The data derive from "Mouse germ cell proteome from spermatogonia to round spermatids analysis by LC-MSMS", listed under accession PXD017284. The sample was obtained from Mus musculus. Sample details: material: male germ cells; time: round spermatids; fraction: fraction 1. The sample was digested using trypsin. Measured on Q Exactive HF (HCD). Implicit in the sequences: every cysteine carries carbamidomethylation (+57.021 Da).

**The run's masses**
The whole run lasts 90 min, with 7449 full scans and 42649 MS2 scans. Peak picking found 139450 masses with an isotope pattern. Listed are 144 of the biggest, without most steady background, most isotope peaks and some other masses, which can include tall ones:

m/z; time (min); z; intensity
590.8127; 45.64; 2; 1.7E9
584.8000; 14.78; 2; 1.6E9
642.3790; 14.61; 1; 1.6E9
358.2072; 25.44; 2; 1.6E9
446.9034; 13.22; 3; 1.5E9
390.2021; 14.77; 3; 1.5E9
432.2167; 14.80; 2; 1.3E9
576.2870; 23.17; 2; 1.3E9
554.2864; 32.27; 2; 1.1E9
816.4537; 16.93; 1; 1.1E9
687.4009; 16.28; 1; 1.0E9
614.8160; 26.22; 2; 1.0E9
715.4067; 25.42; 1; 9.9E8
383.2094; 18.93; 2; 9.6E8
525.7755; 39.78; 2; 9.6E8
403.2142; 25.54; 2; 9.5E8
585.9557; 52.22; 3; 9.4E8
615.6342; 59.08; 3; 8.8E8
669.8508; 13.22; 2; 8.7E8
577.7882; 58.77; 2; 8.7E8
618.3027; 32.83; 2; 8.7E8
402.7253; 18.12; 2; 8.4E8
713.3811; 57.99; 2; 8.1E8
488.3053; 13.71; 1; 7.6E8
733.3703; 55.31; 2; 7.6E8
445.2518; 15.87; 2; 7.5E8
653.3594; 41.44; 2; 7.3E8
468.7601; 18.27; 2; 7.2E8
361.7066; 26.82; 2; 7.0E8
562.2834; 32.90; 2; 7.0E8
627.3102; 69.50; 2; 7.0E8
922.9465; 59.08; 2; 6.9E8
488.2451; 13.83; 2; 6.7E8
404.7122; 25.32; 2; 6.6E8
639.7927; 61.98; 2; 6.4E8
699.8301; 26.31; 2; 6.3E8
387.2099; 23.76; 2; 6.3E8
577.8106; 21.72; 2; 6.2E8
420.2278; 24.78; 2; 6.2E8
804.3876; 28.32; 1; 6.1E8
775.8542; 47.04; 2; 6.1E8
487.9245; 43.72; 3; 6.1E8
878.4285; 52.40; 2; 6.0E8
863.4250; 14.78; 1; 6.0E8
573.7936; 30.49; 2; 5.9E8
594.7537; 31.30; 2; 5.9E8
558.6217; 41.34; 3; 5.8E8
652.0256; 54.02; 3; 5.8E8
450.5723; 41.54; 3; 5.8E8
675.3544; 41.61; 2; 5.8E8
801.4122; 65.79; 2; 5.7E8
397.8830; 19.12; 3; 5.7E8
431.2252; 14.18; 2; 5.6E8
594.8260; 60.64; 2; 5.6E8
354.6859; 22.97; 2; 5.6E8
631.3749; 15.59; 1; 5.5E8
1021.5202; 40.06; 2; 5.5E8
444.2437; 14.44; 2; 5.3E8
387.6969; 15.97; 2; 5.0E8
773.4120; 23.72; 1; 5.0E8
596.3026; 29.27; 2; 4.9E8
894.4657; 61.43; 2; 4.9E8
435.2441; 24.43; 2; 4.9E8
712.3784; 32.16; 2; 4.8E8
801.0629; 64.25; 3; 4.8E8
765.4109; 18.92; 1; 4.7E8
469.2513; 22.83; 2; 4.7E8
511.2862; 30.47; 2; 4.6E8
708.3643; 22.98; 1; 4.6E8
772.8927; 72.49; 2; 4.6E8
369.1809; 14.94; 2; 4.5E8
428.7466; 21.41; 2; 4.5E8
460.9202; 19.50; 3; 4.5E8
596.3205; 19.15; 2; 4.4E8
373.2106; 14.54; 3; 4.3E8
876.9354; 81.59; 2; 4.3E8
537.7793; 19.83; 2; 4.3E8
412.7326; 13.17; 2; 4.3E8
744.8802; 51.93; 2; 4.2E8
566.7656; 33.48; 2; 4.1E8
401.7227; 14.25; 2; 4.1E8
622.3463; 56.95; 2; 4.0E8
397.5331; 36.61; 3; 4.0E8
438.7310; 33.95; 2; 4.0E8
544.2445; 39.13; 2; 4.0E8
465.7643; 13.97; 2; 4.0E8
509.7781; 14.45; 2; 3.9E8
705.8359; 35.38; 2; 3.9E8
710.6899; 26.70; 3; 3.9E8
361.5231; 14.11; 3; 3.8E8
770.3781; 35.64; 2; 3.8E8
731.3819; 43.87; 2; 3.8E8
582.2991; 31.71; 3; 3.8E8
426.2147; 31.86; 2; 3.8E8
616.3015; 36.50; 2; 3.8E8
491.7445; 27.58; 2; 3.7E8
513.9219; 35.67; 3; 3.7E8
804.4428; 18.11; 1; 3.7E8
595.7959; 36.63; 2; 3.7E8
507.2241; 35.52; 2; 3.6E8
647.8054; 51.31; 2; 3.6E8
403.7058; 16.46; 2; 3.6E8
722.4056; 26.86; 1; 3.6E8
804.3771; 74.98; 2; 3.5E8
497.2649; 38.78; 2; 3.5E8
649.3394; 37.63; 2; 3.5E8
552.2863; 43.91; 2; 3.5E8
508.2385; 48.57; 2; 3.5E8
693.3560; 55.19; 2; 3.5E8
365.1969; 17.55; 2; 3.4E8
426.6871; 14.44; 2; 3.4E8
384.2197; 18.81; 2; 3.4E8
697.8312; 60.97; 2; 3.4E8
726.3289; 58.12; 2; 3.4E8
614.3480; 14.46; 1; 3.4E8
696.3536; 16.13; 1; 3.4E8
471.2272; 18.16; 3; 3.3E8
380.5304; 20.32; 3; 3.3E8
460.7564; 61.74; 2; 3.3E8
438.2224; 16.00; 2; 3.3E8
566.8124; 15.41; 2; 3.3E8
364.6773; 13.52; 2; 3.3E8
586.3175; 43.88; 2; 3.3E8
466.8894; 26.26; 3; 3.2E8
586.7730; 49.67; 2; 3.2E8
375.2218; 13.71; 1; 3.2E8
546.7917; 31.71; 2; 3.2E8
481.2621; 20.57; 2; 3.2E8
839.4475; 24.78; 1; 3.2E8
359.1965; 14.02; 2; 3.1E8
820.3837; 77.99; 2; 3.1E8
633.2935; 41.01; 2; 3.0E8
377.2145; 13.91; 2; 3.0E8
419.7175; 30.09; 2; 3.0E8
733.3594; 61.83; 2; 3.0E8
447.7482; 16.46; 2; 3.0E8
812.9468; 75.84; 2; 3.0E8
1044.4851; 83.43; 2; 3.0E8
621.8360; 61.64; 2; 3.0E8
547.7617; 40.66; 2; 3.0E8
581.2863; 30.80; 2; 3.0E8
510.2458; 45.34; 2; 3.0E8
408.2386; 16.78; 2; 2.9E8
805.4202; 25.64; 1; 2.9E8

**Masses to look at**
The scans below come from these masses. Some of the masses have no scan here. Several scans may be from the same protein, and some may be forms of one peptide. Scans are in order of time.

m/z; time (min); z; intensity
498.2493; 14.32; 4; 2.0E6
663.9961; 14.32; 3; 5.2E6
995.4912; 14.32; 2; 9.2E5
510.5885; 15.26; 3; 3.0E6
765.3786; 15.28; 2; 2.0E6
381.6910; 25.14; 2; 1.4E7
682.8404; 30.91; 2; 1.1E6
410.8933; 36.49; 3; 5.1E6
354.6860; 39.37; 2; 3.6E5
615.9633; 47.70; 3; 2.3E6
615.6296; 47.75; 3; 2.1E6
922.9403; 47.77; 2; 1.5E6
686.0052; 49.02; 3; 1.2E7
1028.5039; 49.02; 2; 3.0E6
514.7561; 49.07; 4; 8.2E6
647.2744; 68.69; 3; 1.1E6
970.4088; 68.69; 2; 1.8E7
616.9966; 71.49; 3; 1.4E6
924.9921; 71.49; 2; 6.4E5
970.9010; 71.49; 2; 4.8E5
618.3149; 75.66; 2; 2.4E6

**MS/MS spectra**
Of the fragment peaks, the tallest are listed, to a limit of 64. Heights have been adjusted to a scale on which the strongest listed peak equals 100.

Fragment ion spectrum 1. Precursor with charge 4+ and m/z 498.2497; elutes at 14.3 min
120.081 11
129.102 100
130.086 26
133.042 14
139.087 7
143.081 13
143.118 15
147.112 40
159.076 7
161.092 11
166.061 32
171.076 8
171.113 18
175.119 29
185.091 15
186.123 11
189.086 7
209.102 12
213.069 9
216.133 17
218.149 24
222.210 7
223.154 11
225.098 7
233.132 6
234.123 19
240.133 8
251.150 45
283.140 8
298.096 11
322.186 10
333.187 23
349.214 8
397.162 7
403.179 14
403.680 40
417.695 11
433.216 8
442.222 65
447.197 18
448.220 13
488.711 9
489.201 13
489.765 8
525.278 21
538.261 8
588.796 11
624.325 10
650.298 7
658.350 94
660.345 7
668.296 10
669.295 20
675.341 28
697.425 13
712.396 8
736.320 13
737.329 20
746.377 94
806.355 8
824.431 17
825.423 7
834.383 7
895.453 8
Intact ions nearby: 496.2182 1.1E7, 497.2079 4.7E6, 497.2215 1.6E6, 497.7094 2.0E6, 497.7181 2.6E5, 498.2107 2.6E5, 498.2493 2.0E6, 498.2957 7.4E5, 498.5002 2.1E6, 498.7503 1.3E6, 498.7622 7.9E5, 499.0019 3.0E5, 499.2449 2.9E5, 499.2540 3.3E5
Proposed sequence: EKQQSAAASTDSKPIDASR (90%)
From: Aminoacyl tRNA synthase complex-interacting multifunctional protein 1 (Aimp1, P31230)
Interpreted peaks: 175.119 is y1 | 185.091 is b3-NH3(2+) | 240.133 is b2-H2O | 333.187 is y3 | 442.222 is b9-H2O(2+) | 448.220 is y4 | 588.796 is y11(2+) | 624.325 is y12(2+) | 658.350 is y6

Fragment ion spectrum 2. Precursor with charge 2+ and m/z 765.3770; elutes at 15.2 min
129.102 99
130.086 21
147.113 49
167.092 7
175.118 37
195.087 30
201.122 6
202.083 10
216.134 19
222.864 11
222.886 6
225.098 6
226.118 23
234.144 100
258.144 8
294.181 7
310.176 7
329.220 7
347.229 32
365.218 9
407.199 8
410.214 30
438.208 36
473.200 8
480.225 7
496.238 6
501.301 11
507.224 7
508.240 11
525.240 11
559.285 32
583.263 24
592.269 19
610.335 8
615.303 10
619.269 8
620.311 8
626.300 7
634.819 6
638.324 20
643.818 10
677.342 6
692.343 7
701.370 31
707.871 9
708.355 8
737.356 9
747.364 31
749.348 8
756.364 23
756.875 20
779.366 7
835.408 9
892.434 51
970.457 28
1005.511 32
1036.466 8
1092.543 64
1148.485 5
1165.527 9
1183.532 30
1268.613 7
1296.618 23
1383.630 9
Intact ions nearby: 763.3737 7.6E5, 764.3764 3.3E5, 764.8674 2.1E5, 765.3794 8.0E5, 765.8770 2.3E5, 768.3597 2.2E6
Proposed sequence: DKGHSLGASNSEISK (99%)
From: cDNA sequence CK137956 (CK137956, B1AYM9)
Interpreted peaks: 129.102 is y1-H2O | 130.086 is y1-NH3 | 147.113 is y1 | 167.092 is int(GH-CO) | 195.087 is int(GH) | 201.122 is int(SL) | 202.083 is int(SN) | 216.134 is a2 | 225.098 is int(HS) | 226.118 is b2-H2O | 234.144 is y2 | 258.144 is int(SLG) | 329.220 is y3-H2O | 347.229 is y3 | 410.214 is a4 | 438.208 is b4 | 507.224 is b5-H2O | 525.240 is b5 | 583.263 is b12-H2O(2+) | 592.269 is b12(2+) | 615.303 is y12(2+) | 620.311 is b6-H2O | 634.819 is y13-H2O(2+) | 638.324 is b6 | 643.818 is y13(2+) | 677.342 is y6 | 707.871 is y14(2+) | 749.348 is b8-NH3 | 756.364 is parent-H2O(2+) | 756.875 is parent-NH3(2+) | 835.408 is y8 | 892.434 is y9 | 1005.511 is y10 | 1036.466 is b11-H2O | 1092.543 is y11 | 1165.527 is b12-H2O | 1183.532 is b12 | 1268.613 is y13-H2O | 1296.618 is b13 | 1383.630 is b14

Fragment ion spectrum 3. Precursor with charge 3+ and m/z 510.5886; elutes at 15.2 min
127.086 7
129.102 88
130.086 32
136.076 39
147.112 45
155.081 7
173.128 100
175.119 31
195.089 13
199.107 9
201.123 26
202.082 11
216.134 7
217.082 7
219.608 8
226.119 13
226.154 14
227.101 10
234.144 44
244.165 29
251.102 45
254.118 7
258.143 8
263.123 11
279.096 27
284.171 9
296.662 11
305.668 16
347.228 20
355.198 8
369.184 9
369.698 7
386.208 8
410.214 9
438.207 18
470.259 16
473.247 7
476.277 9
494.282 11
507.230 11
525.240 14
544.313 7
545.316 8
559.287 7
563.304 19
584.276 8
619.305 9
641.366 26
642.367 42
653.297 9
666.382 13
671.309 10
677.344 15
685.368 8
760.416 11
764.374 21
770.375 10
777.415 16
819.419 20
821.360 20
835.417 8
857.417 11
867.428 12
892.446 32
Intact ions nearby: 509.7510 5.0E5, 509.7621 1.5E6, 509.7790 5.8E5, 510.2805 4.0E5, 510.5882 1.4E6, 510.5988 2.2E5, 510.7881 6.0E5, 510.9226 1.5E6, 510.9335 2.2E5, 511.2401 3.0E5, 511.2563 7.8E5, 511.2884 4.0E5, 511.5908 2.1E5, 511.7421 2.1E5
Same neutral mass as scan 2, at another charge and at about the same time. The peaks in common include that scan's b4, b5, y1, y2, y3, y6, y8 and y9.
Proposed sequence: DKGHSLGASNSEISK (99%)
From: cDNA sequence CK137956 (CK137956, B1AYM9)
Interpreted peaks: 129.102 is y1-H2O | 130.086 is y1-NH3 | 147.112 is y1 | 216.134 is a2 | 219.608 is b4(2+) | 226.119 is b2-H2O | 227.101 is b2-NH3 | 234.144 is y2 | 254.118 is b5-H2O(2+) | 258.143 is int(SLG) | 263.123 is b5(2+) | 347.228 is y3 | 410.214 is a4 | 438.207 is b4 | 476.277 is y4 | 507.230 is b5-H2O | 525.240 is b5 | 563.304 is y5 | 677.344 is y6 | 764.374 is y7 | 835.417 is y8 | 892.446 is y9

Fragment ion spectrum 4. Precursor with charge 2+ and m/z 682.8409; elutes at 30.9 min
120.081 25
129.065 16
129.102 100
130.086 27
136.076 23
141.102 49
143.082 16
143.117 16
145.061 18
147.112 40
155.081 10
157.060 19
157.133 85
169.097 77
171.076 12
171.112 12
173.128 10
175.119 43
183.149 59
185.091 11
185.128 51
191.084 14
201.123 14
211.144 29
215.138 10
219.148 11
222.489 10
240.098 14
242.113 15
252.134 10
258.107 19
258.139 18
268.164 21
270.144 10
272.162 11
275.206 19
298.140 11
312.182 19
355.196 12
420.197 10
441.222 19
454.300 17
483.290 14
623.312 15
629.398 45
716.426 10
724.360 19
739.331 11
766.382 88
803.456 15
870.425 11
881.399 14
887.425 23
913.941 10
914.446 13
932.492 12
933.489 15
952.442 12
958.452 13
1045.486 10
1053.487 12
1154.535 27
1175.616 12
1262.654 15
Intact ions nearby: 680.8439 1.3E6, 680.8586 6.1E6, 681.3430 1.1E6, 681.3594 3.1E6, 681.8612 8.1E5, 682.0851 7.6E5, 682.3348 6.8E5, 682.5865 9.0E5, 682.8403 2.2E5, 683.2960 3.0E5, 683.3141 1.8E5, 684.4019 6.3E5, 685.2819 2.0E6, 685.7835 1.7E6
Proposed sequence: PLTTADPIDEHR (99%)
From: Kinesin-like protein KIF2A (Kif2a, P28740)
Interpreted peaks: 175.119 is y1 | 183.149 is a2 | 211.144 is b2 | 312.182 is y2 | 441.222 is y3 | 766.382 is y6 | 881.399 is y7 | 952.442 is y8 | 1053.487 is y9 | 1154.535 is y10

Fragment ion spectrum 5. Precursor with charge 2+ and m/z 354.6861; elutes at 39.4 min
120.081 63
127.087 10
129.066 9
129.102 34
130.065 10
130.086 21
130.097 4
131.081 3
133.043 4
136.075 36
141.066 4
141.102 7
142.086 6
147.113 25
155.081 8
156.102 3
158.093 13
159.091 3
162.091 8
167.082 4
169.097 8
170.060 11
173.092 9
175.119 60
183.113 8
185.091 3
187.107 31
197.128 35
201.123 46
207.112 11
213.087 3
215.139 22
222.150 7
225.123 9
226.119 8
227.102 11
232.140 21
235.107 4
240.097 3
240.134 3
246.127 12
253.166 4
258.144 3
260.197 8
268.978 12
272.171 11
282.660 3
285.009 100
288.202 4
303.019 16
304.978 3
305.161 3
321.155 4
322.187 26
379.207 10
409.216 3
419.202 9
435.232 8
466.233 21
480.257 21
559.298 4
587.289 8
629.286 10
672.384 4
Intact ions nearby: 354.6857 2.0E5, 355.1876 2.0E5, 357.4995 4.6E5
Proposed sequence: ATANFGK (40%)
From: Kinesin-like protein KIF2A (Kif2a, P28740), if the peptide is right
Interpreted peaks: 120.081 is immonium F | 129.102 is y1-H2O | 130.086 is y1-NH3 | 147.113 is y1 | 155.081 is b2-H2O | 173.092 is b2 | 187.107 is y2-NH3 | 226.119 is b3-H2O

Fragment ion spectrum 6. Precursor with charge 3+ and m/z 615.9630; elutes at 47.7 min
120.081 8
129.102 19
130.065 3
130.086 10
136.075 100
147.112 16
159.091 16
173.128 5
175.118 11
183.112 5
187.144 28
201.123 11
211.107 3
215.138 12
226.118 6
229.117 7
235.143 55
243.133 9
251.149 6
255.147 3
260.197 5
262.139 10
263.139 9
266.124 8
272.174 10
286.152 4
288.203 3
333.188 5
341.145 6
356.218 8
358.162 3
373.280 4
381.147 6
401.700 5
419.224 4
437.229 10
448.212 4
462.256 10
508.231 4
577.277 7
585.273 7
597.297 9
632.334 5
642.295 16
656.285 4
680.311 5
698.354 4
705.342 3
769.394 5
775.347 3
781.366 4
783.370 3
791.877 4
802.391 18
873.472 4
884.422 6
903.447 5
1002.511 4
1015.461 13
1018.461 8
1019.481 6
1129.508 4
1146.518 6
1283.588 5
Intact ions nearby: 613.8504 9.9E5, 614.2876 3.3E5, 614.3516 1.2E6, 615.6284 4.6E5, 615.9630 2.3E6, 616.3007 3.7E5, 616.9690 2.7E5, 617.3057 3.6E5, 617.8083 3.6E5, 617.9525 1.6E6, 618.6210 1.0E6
Proposed sequence: YVWIHQDTPQDSLDK as its M+1 isotope (99%)
From: cDNA sequence CK137956 (CK137956, B1AYM9)
Interpreted peaks: 129.102 is y1-H2O | 130.086 is y1-NH3 | 136.075 is immonium Y | 147.112 is y1 | 159.091 is immonium W | 173.128 is int(SL-CO) | 183.112 is int(SL-H2O) | 201.123 is int(SL) | 226.118 is int(PQ) | 229.117 is int(LD) | 235.143 is a2 | 251.149 is int(IH) | 262.139 is y2 | 263.139 is b2 | 266.124 is int(HQ) | 286.152 is int(VW) | 341.145 is int(PQD) | 401.700 is y7(2+) | 437.229 is int(WIH) | 462.256 is y4 | 577.277 is y5 | 642.295 is y11(2+) | 656.285 is int(PQDSLD) | 705.342 is y6 | 783.370 is b13-H2O(2+) | 791.877 is y13(2+) | 802.391 is y7 | 903.447 is y8 | 1018.461 is y9 | 1129.508 is y10-NH3 | 1146.518 is y10 | 1283.588 is y11

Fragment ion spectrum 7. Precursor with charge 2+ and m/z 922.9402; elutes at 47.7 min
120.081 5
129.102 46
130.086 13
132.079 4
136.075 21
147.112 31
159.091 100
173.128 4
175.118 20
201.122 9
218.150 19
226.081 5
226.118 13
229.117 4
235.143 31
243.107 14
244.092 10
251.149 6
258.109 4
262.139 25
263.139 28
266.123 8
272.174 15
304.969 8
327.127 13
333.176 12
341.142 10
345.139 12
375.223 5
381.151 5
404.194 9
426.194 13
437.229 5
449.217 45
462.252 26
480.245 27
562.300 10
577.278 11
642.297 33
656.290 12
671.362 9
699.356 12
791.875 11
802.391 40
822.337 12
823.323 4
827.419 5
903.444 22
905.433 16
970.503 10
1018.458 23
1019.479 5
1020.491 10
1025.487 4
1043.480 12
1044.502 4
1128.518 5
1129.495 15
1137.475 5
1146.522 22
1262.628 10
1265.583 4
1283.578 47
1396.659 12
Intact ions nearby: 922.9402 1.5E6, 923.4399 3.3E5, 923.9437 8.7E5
Proposed sequence: YVWIHQDTPQDSLDK (99%)
From: cDNA sequence CK137956 (CK137956, B1AYM9)
Interpreted peaks: 129.102 is y1-H2O | 130.086 is y1-NH3 | 136.075 is immonium Y | 147.112 is y1 | 159.091 is immonium W | 173.128 is int(SL-CO) | 201.122 is int(SL) | 226.118 is int(PQ) | 229.117 is int(LD) | 235.143 is a2 | 244.092 is int(QD) | 251.149 is int(IH) | 262.139 is y2 | 263.139 is b2 | 266.123 is int(HQ) | 327.127 is int(QDT-H2O) | 341.142 is int(PQD) | 345.139 is int(QDT) | 375.223 is y3 | 381.151 is int(HQD) | 437.229 is int(WIH) | 449.217 is b3 | 462.252 is y4 | 562.300 is b4 | 577.278 is y5 | 642.297 is y11(2+) | 656.290 is int(PQDSLD) | 671.362 is a5 | 699.356 is b5 | 791.875 is y13(2+) | 802.391 is y7 | 827.419 is b6 | 903.444 is y8 | 1018.458 is y9 | 1025.487 is b8-H2O | 1043.480 is b8 | 1128.518 is y10-H2O | 1129.495 is y10-NH3 | 1146.522 is y10 | 1265.583 is y11-H2O | 1283.578 is y11 | 1396.659 is y12

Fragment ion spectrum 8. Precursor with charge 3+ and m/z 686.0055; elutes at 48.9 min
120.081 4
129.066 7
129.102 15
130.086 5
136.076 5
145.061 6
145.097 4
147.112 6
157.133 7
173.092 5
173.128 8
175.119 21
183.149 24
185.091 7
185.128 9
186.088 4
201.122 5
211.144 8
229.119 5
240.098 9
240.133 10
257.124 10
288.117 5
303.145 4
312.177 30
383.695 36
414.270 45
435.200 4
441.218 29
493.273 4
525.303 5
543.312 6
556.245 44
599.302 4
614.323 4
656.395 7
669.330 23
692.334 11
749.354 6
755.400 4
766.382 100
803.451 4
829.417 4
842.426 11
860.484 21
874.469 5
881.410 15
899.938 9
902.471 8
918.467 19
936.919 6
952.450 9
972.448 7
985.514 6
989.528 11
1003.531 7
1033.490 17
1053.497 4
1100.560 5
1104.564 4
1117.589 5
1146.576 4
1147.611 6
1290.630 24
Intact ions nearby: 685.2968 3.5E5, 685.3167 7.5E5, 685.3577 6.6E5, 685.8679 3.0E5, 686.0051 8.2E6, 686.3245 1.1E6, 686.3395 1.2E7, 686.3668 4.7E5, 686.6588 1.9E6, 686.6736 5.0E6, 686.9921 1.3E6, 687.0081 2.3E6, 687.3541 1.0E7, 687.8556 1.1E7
Relative to scan 4, the neutral mass is about 691.33 Da heavier. Shared peaks include that scan's y1, y2, y3, y6, y7, y8 and y9. Moved by the same mass: scan 4's b2 to 902.471 (b8 here).
Proposed sequence: GSLDYRPLTTADPIDEHR (99%)
From: Kinesin-like protein KIF2A (Kif2a, P28740)
Interpreted peaks: 136.076 is immonium Y | 145.061 is b2 | 145.097 is int(TA-CO) | 173.092 is int(TA) | 173.128 is int(SL-CO) | 175.119 is y1 | 183.149 is int(PL-CO) | 201.122 is int(SL) | 211.144 is int(PL) | 229.119 is int(LD) | 240.133 is b3-H2O | 288.117 is int(TAD) | 312.177 is y2 | 383.695 is y6(2+) | 435.200 is int(DYR) | 441.218 is y3 | 556.245 is y4 | 599.302 is int(PLTTAD) | 669.330 is y5 | 692.334 is b6 | 749.354 is y6-NH3 | 766.382 is y6 | 842.426 is y14(2+) | 881.410 is y7 | 899.938 is y15(2+) | 902.471 is b8 | 952.450 is y8 | 985.514 is b9-H2O | 1053.497 is y9 | 1104.564 is b10 | 1290.630 is b12

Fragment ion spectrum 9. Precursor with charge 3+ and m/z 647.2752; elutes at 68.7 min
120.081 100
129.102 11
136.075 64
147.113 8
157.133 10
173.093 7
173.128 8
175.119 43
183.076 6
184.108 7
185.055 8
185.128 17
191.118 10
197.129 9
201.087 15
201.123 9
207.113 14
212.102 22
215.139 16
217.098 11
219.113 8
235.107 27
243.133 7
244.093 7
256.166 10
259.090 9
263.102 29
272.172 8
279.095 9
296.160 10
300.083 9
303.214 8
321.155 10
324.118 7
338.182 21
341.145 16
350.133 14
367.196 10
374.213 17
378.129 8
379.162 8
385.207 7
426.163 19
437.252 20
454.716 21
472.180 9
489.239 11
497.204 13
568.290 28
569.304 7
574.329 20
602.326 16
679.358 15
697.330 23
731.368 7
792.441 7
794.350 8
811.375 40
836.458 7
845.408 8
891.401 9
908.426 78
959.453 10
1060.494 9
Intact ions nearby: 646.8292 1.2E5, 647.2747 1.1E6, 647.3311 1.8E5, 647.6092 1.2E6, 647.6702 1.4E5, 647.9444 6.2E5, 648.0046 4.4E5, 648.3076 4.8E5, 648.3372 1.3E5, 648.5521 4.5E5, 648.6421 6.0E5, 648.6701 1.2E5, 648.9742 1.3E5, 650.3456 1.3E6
Proposed sequence: FDYAFDDSAPNEMVYR (99%)
From: Kinesin-like protein KIF2A (Kif2a, P28740)
Interpreted peaks: 120.081 is immonium F | 136.075 is immonium Y | 175.119 is y1 | 184.108 is int(PN-CO) | 191.118 is int(AF-CO) | 212.102 is int(PN) | 219.113 is int(AF) | 235.107 is a2 | 244.093 is int(NE) | 263.102 is b2 | 279.095 is int(DY) | 321.155 is y2-NH3 | 338.182 is y2 | 341.145 is int(PNE) | 350.133 is int(DYA) | 378.129 is int(FDD) | 426.163 is b3 | 437.252 is y3 | 454.716 is y7(2+) | 497.204 is b4 | 568.290 is y4 | 697.330 is y5 | 794.350 is y6-NH3 | 811.375 is y6 | 891.401 is y7-NH3 | 908.426 is y7
Probable co-eluting peptide: EAIALAIAQTNNELDAQR [z=3] - 201.087 is b2 | 374.213 is y3 | 385.207 is b4 | 489.239 is y4 | 602.326 is y5 | 731.368 is y6 | 845.408 is y7 | 959.453 is y8 | 1060.494 is y9

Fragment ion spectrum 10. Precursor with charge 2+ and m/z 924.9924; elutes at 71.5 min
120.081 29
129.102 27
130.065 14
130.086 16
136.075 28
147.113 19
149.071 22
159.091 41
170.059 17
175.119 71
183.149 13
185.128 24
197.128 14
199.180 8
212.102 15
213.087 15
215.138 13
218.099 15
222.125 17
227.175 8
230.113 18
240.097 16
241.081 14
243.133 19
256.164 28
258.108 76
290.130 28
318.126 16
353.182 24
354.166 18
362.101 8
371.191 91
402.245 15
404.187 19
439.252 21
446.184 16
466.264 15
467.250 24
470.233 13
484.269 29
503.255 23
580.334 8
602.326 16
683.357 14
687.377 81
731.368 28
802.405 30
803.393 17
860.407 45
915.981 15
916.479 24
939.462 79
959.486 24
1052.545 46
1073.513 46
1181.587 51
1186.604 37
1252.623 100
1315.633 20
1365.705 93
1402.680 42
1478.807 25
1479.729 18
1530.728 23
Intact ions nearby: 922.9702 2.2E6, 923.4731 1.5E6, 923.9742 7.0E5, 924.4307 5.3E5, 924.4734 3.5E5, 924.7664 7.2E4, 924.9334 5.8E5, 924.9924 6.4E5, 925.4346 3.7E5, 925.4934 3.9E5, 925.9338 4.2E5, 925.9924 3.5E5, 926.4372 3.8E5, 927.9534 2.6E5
Proposed sequence: QELILAEIHN[Deamidated]GVEQVR (99%)
From: Aminoacyl tRNA synthase complex-interacting multifunctional protein 1 (Aimp1, P31230)
Interpreted peaks: 175.119 is y1 | 185.128 is int(LA) | 199.180 is int(LI-CO) | 215.138 is int(EL-CO) | 227.175 is int(LI) | 230.113 is a2 | 240.097 is b2-H2O | 241.081 is b2-NH3 | 243.133 is int(EL) | 258.108 is b2 | 353.182 is b3-H2O | 354.166 is b3-NH3 | 371.191 is b3 | 402.245 is y3 | 466.264 is b4-H2O | 467.250 is b4-NH3 | 470.233 is y8(2+) | 580.334 is b5-NH3 | 683.357 is y12(2+) | 687.377 is y6 | 802.405 is y7 | 915.981 is parent-H2O(2+) | 916.479 is parent-NH3(2+) | 939.462 is y8 | 1052.545 is y9 | 1181.587 is y10 | 1252.623 is y11 | 1365.705 is y12 | 1478.807 is y13

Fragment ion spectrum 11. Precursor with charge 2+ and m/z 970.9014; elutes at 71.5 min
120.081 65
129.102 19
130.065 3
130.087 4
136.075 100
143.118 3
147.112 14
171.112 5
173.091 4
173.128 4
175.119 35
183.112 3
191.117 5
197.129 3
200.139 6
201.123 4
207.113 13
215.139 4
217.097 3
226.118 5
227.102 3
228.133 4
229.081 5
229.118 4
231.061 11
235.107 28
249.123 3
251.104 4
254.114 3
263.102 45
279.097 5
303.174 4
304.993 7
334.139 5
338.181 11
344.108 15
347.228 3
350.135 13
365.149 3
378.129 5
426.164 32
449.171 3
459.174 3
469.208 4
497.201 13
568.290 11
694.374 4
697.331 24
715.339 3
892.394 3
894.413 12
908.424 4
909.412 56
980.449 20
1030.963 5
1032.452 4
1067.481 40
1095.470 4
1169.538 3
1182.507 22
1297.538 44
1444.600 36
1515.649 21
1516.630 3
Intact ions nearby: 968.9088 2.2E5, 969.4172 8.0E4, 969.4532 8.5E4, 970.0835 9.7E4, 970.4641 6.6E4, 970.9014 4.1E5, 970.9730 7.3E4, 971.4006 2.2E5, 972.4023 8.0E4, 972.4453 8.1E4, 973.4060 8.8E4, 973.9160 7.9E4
Relative to scan 9, this peptide measures about 0.98 Da heavier. Shared peaks include that scan's b2, b3, b4, y1, y2, y4 and y5. Moved by the same mass: that scan's y7 to 909.412.
Proposed sequence: FDYAFDDSAPN[Deamidated]EMVYR (98%)
From: Kinesin-like protein KIF2A (Kif2a, P28740)
Interpreted peaks: 120.081 is immonium F | 136.075 is immonium Y | 175.119 is y1 | 231.061 is int(DD) | 235.107 is a2 | 251.104 is int(DY-CO) | 263.102 is b2 | 279.097 is int(DY) | 334.139 is int(AFD) | 338.181 is y2 | 350.135 is int(DYA) | 378.129 is int(FDD) | 426.164 is b3 | 469.208 is a4 | 497.201 is b4 | 568.290 is y4 | 697.331 is y5 | 909.412 is y7 | 980.449 is y8 | 1067.481 is y9 | 1182.507 is y10 | 1297.538 is y11 | 1444.600 is y12 | 1515.649 is y13

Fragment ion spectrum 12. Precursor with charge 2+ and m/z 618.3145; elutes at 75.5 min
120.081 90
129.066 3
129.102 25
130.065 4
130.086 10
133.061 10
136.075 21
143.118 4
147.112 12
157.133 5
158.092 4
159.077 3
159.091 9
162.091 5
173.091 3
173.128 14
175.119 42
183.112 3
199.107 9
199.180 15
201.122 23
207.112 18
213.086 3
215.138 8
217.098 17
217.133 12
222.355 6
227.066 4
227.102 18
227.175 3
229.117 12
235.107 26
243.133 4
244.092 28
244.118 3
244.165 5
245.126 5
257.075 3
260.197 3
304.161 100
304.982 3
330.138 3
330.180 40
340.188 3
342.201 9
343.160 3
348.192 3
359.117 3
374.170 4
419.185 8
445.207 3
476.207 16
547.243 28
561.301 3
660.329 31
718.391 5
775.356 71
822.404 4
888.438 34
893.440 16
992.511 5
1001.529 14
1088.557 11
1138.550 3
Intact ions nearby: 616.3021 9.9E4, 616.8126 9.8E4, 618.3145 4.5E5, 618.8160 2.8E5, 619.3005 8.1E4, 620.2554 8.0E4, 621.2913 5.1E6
Proposed sequence: FSLIDLAGN[Deamidated]ER (99%)
From: Kinesin-like protein KIF2A (Kif2a, P28740)
Interpreted peaks: 120.081 is immonium F | 129.066 is int(AG) | 158.092 is y1-NH3 | 173.128 is int(SL-CO) | 175.119 is y1 | 183.112 is int(SL-H2O) | 199.180 is int(LI-CO) | 201.122 is int(SL) | 207.112 is a2 | 217.098 is b2-H2O | 227.175 is int(LI) | 229.117 is int(ID) | 235.107 is b2 | 244.092 is int(AGN[Deamidated]) | 304.161 is y2 | 330.180 is b3-H2O | 342.201 is int(LID) | 348.192 is b3 | 419.185 is y3 | 476.207 is y4 | 547.243 is y5 | 660.329 is y6 | 775.356 is y7 | 888.438 is y8 | 1001.529 is y9 | 1088.557 is y10

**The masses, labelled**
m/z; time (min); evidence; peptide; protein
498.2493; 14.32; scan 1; EKQQSAAASTDSKPIDASR; Aimp1
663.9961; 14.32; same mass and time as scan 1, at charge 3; EKQQSAAASTDSKPIDASR; Aimp1
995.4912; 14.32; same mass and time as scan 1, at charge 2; EKQQSAAASTDSKPIDASR; Aimp1
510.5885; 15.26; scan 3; DKGHSLGASNSEISK; cDNA sequence CK137956 (B1AYM9)
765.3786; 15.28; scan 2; DKGHSLGASNSEISK; cDNA sequence CK137956 (B1AYM9)
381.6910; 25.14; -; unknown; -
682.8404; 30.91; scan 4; PLTTADPIDEHR; Kif2a
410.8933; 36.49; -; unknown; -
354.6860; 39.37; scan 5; ATANFGK (only a guess); Kif2a, if the peptide is right
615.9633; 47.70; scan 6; YVWIHQDTPQDSLDK as its M+1 isotope; cDNA sequence CK137956 (B1AYM9)
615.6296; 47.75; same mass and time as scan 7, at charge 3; YVWIHQDTPQDSLDK; cDNA sequence CK137956 (B1AYM9)
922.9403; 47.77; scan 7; YVWIHQDTPQDSLDK; cDNA sequence CK137956 (B1AYM9)
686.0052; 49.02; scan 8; GSLDYRPLTTADPIDEHR; Kif2a
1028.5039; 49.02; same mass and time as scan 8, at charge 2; GSLDYRPLTTADPIDEHR; Kif2a
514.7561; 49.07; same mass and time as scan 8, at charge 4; GSLDYRPLTTADPIDEHR; Kif2a
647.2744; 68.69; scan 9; FDYAFDDSAPNEMVYR; Kif2a
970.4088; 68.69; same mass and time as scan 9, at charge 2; FDYAFDDSAPNEMVYR; Kif2a
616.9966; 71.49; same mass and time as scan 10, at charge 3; QELILAEIHN[Deamidated]GVEQVR; Aimp1
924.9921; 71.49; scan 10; QELILAEIHN[Deamidated]GVEQVR; Aimp1
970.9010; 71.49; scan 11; FDYAFDDSAPN[Deamidated]EMVYR; Kif2a
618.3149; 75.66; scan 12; FSLIDLAGN[Deamidated]ER; Kif2a

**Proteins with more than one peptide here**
- Scans 1 and 10: 2 peptides of Aminoacyl tRNA synthase complex-interacting multifunctional protein 1 (Aimp1, P31230). These scans cover residues 64-79 and 134-152 of its 310 residues.
- Scans 2, 3, 6 and 7: 2 peptides of cDNA sequence CK137956 (CK137956, B1AYM9). These scans cover residues 53-67 and 222-236 of its 596 residues.
- Scans 4, 8, 9, 11 and 12: 4 peptides of Kinesin-like protein KIF2A (Kif2a, P28740). These scans cover residues 205-222, 275-290 and 452-462 of its 705 residues. Scan 5 may belong here too.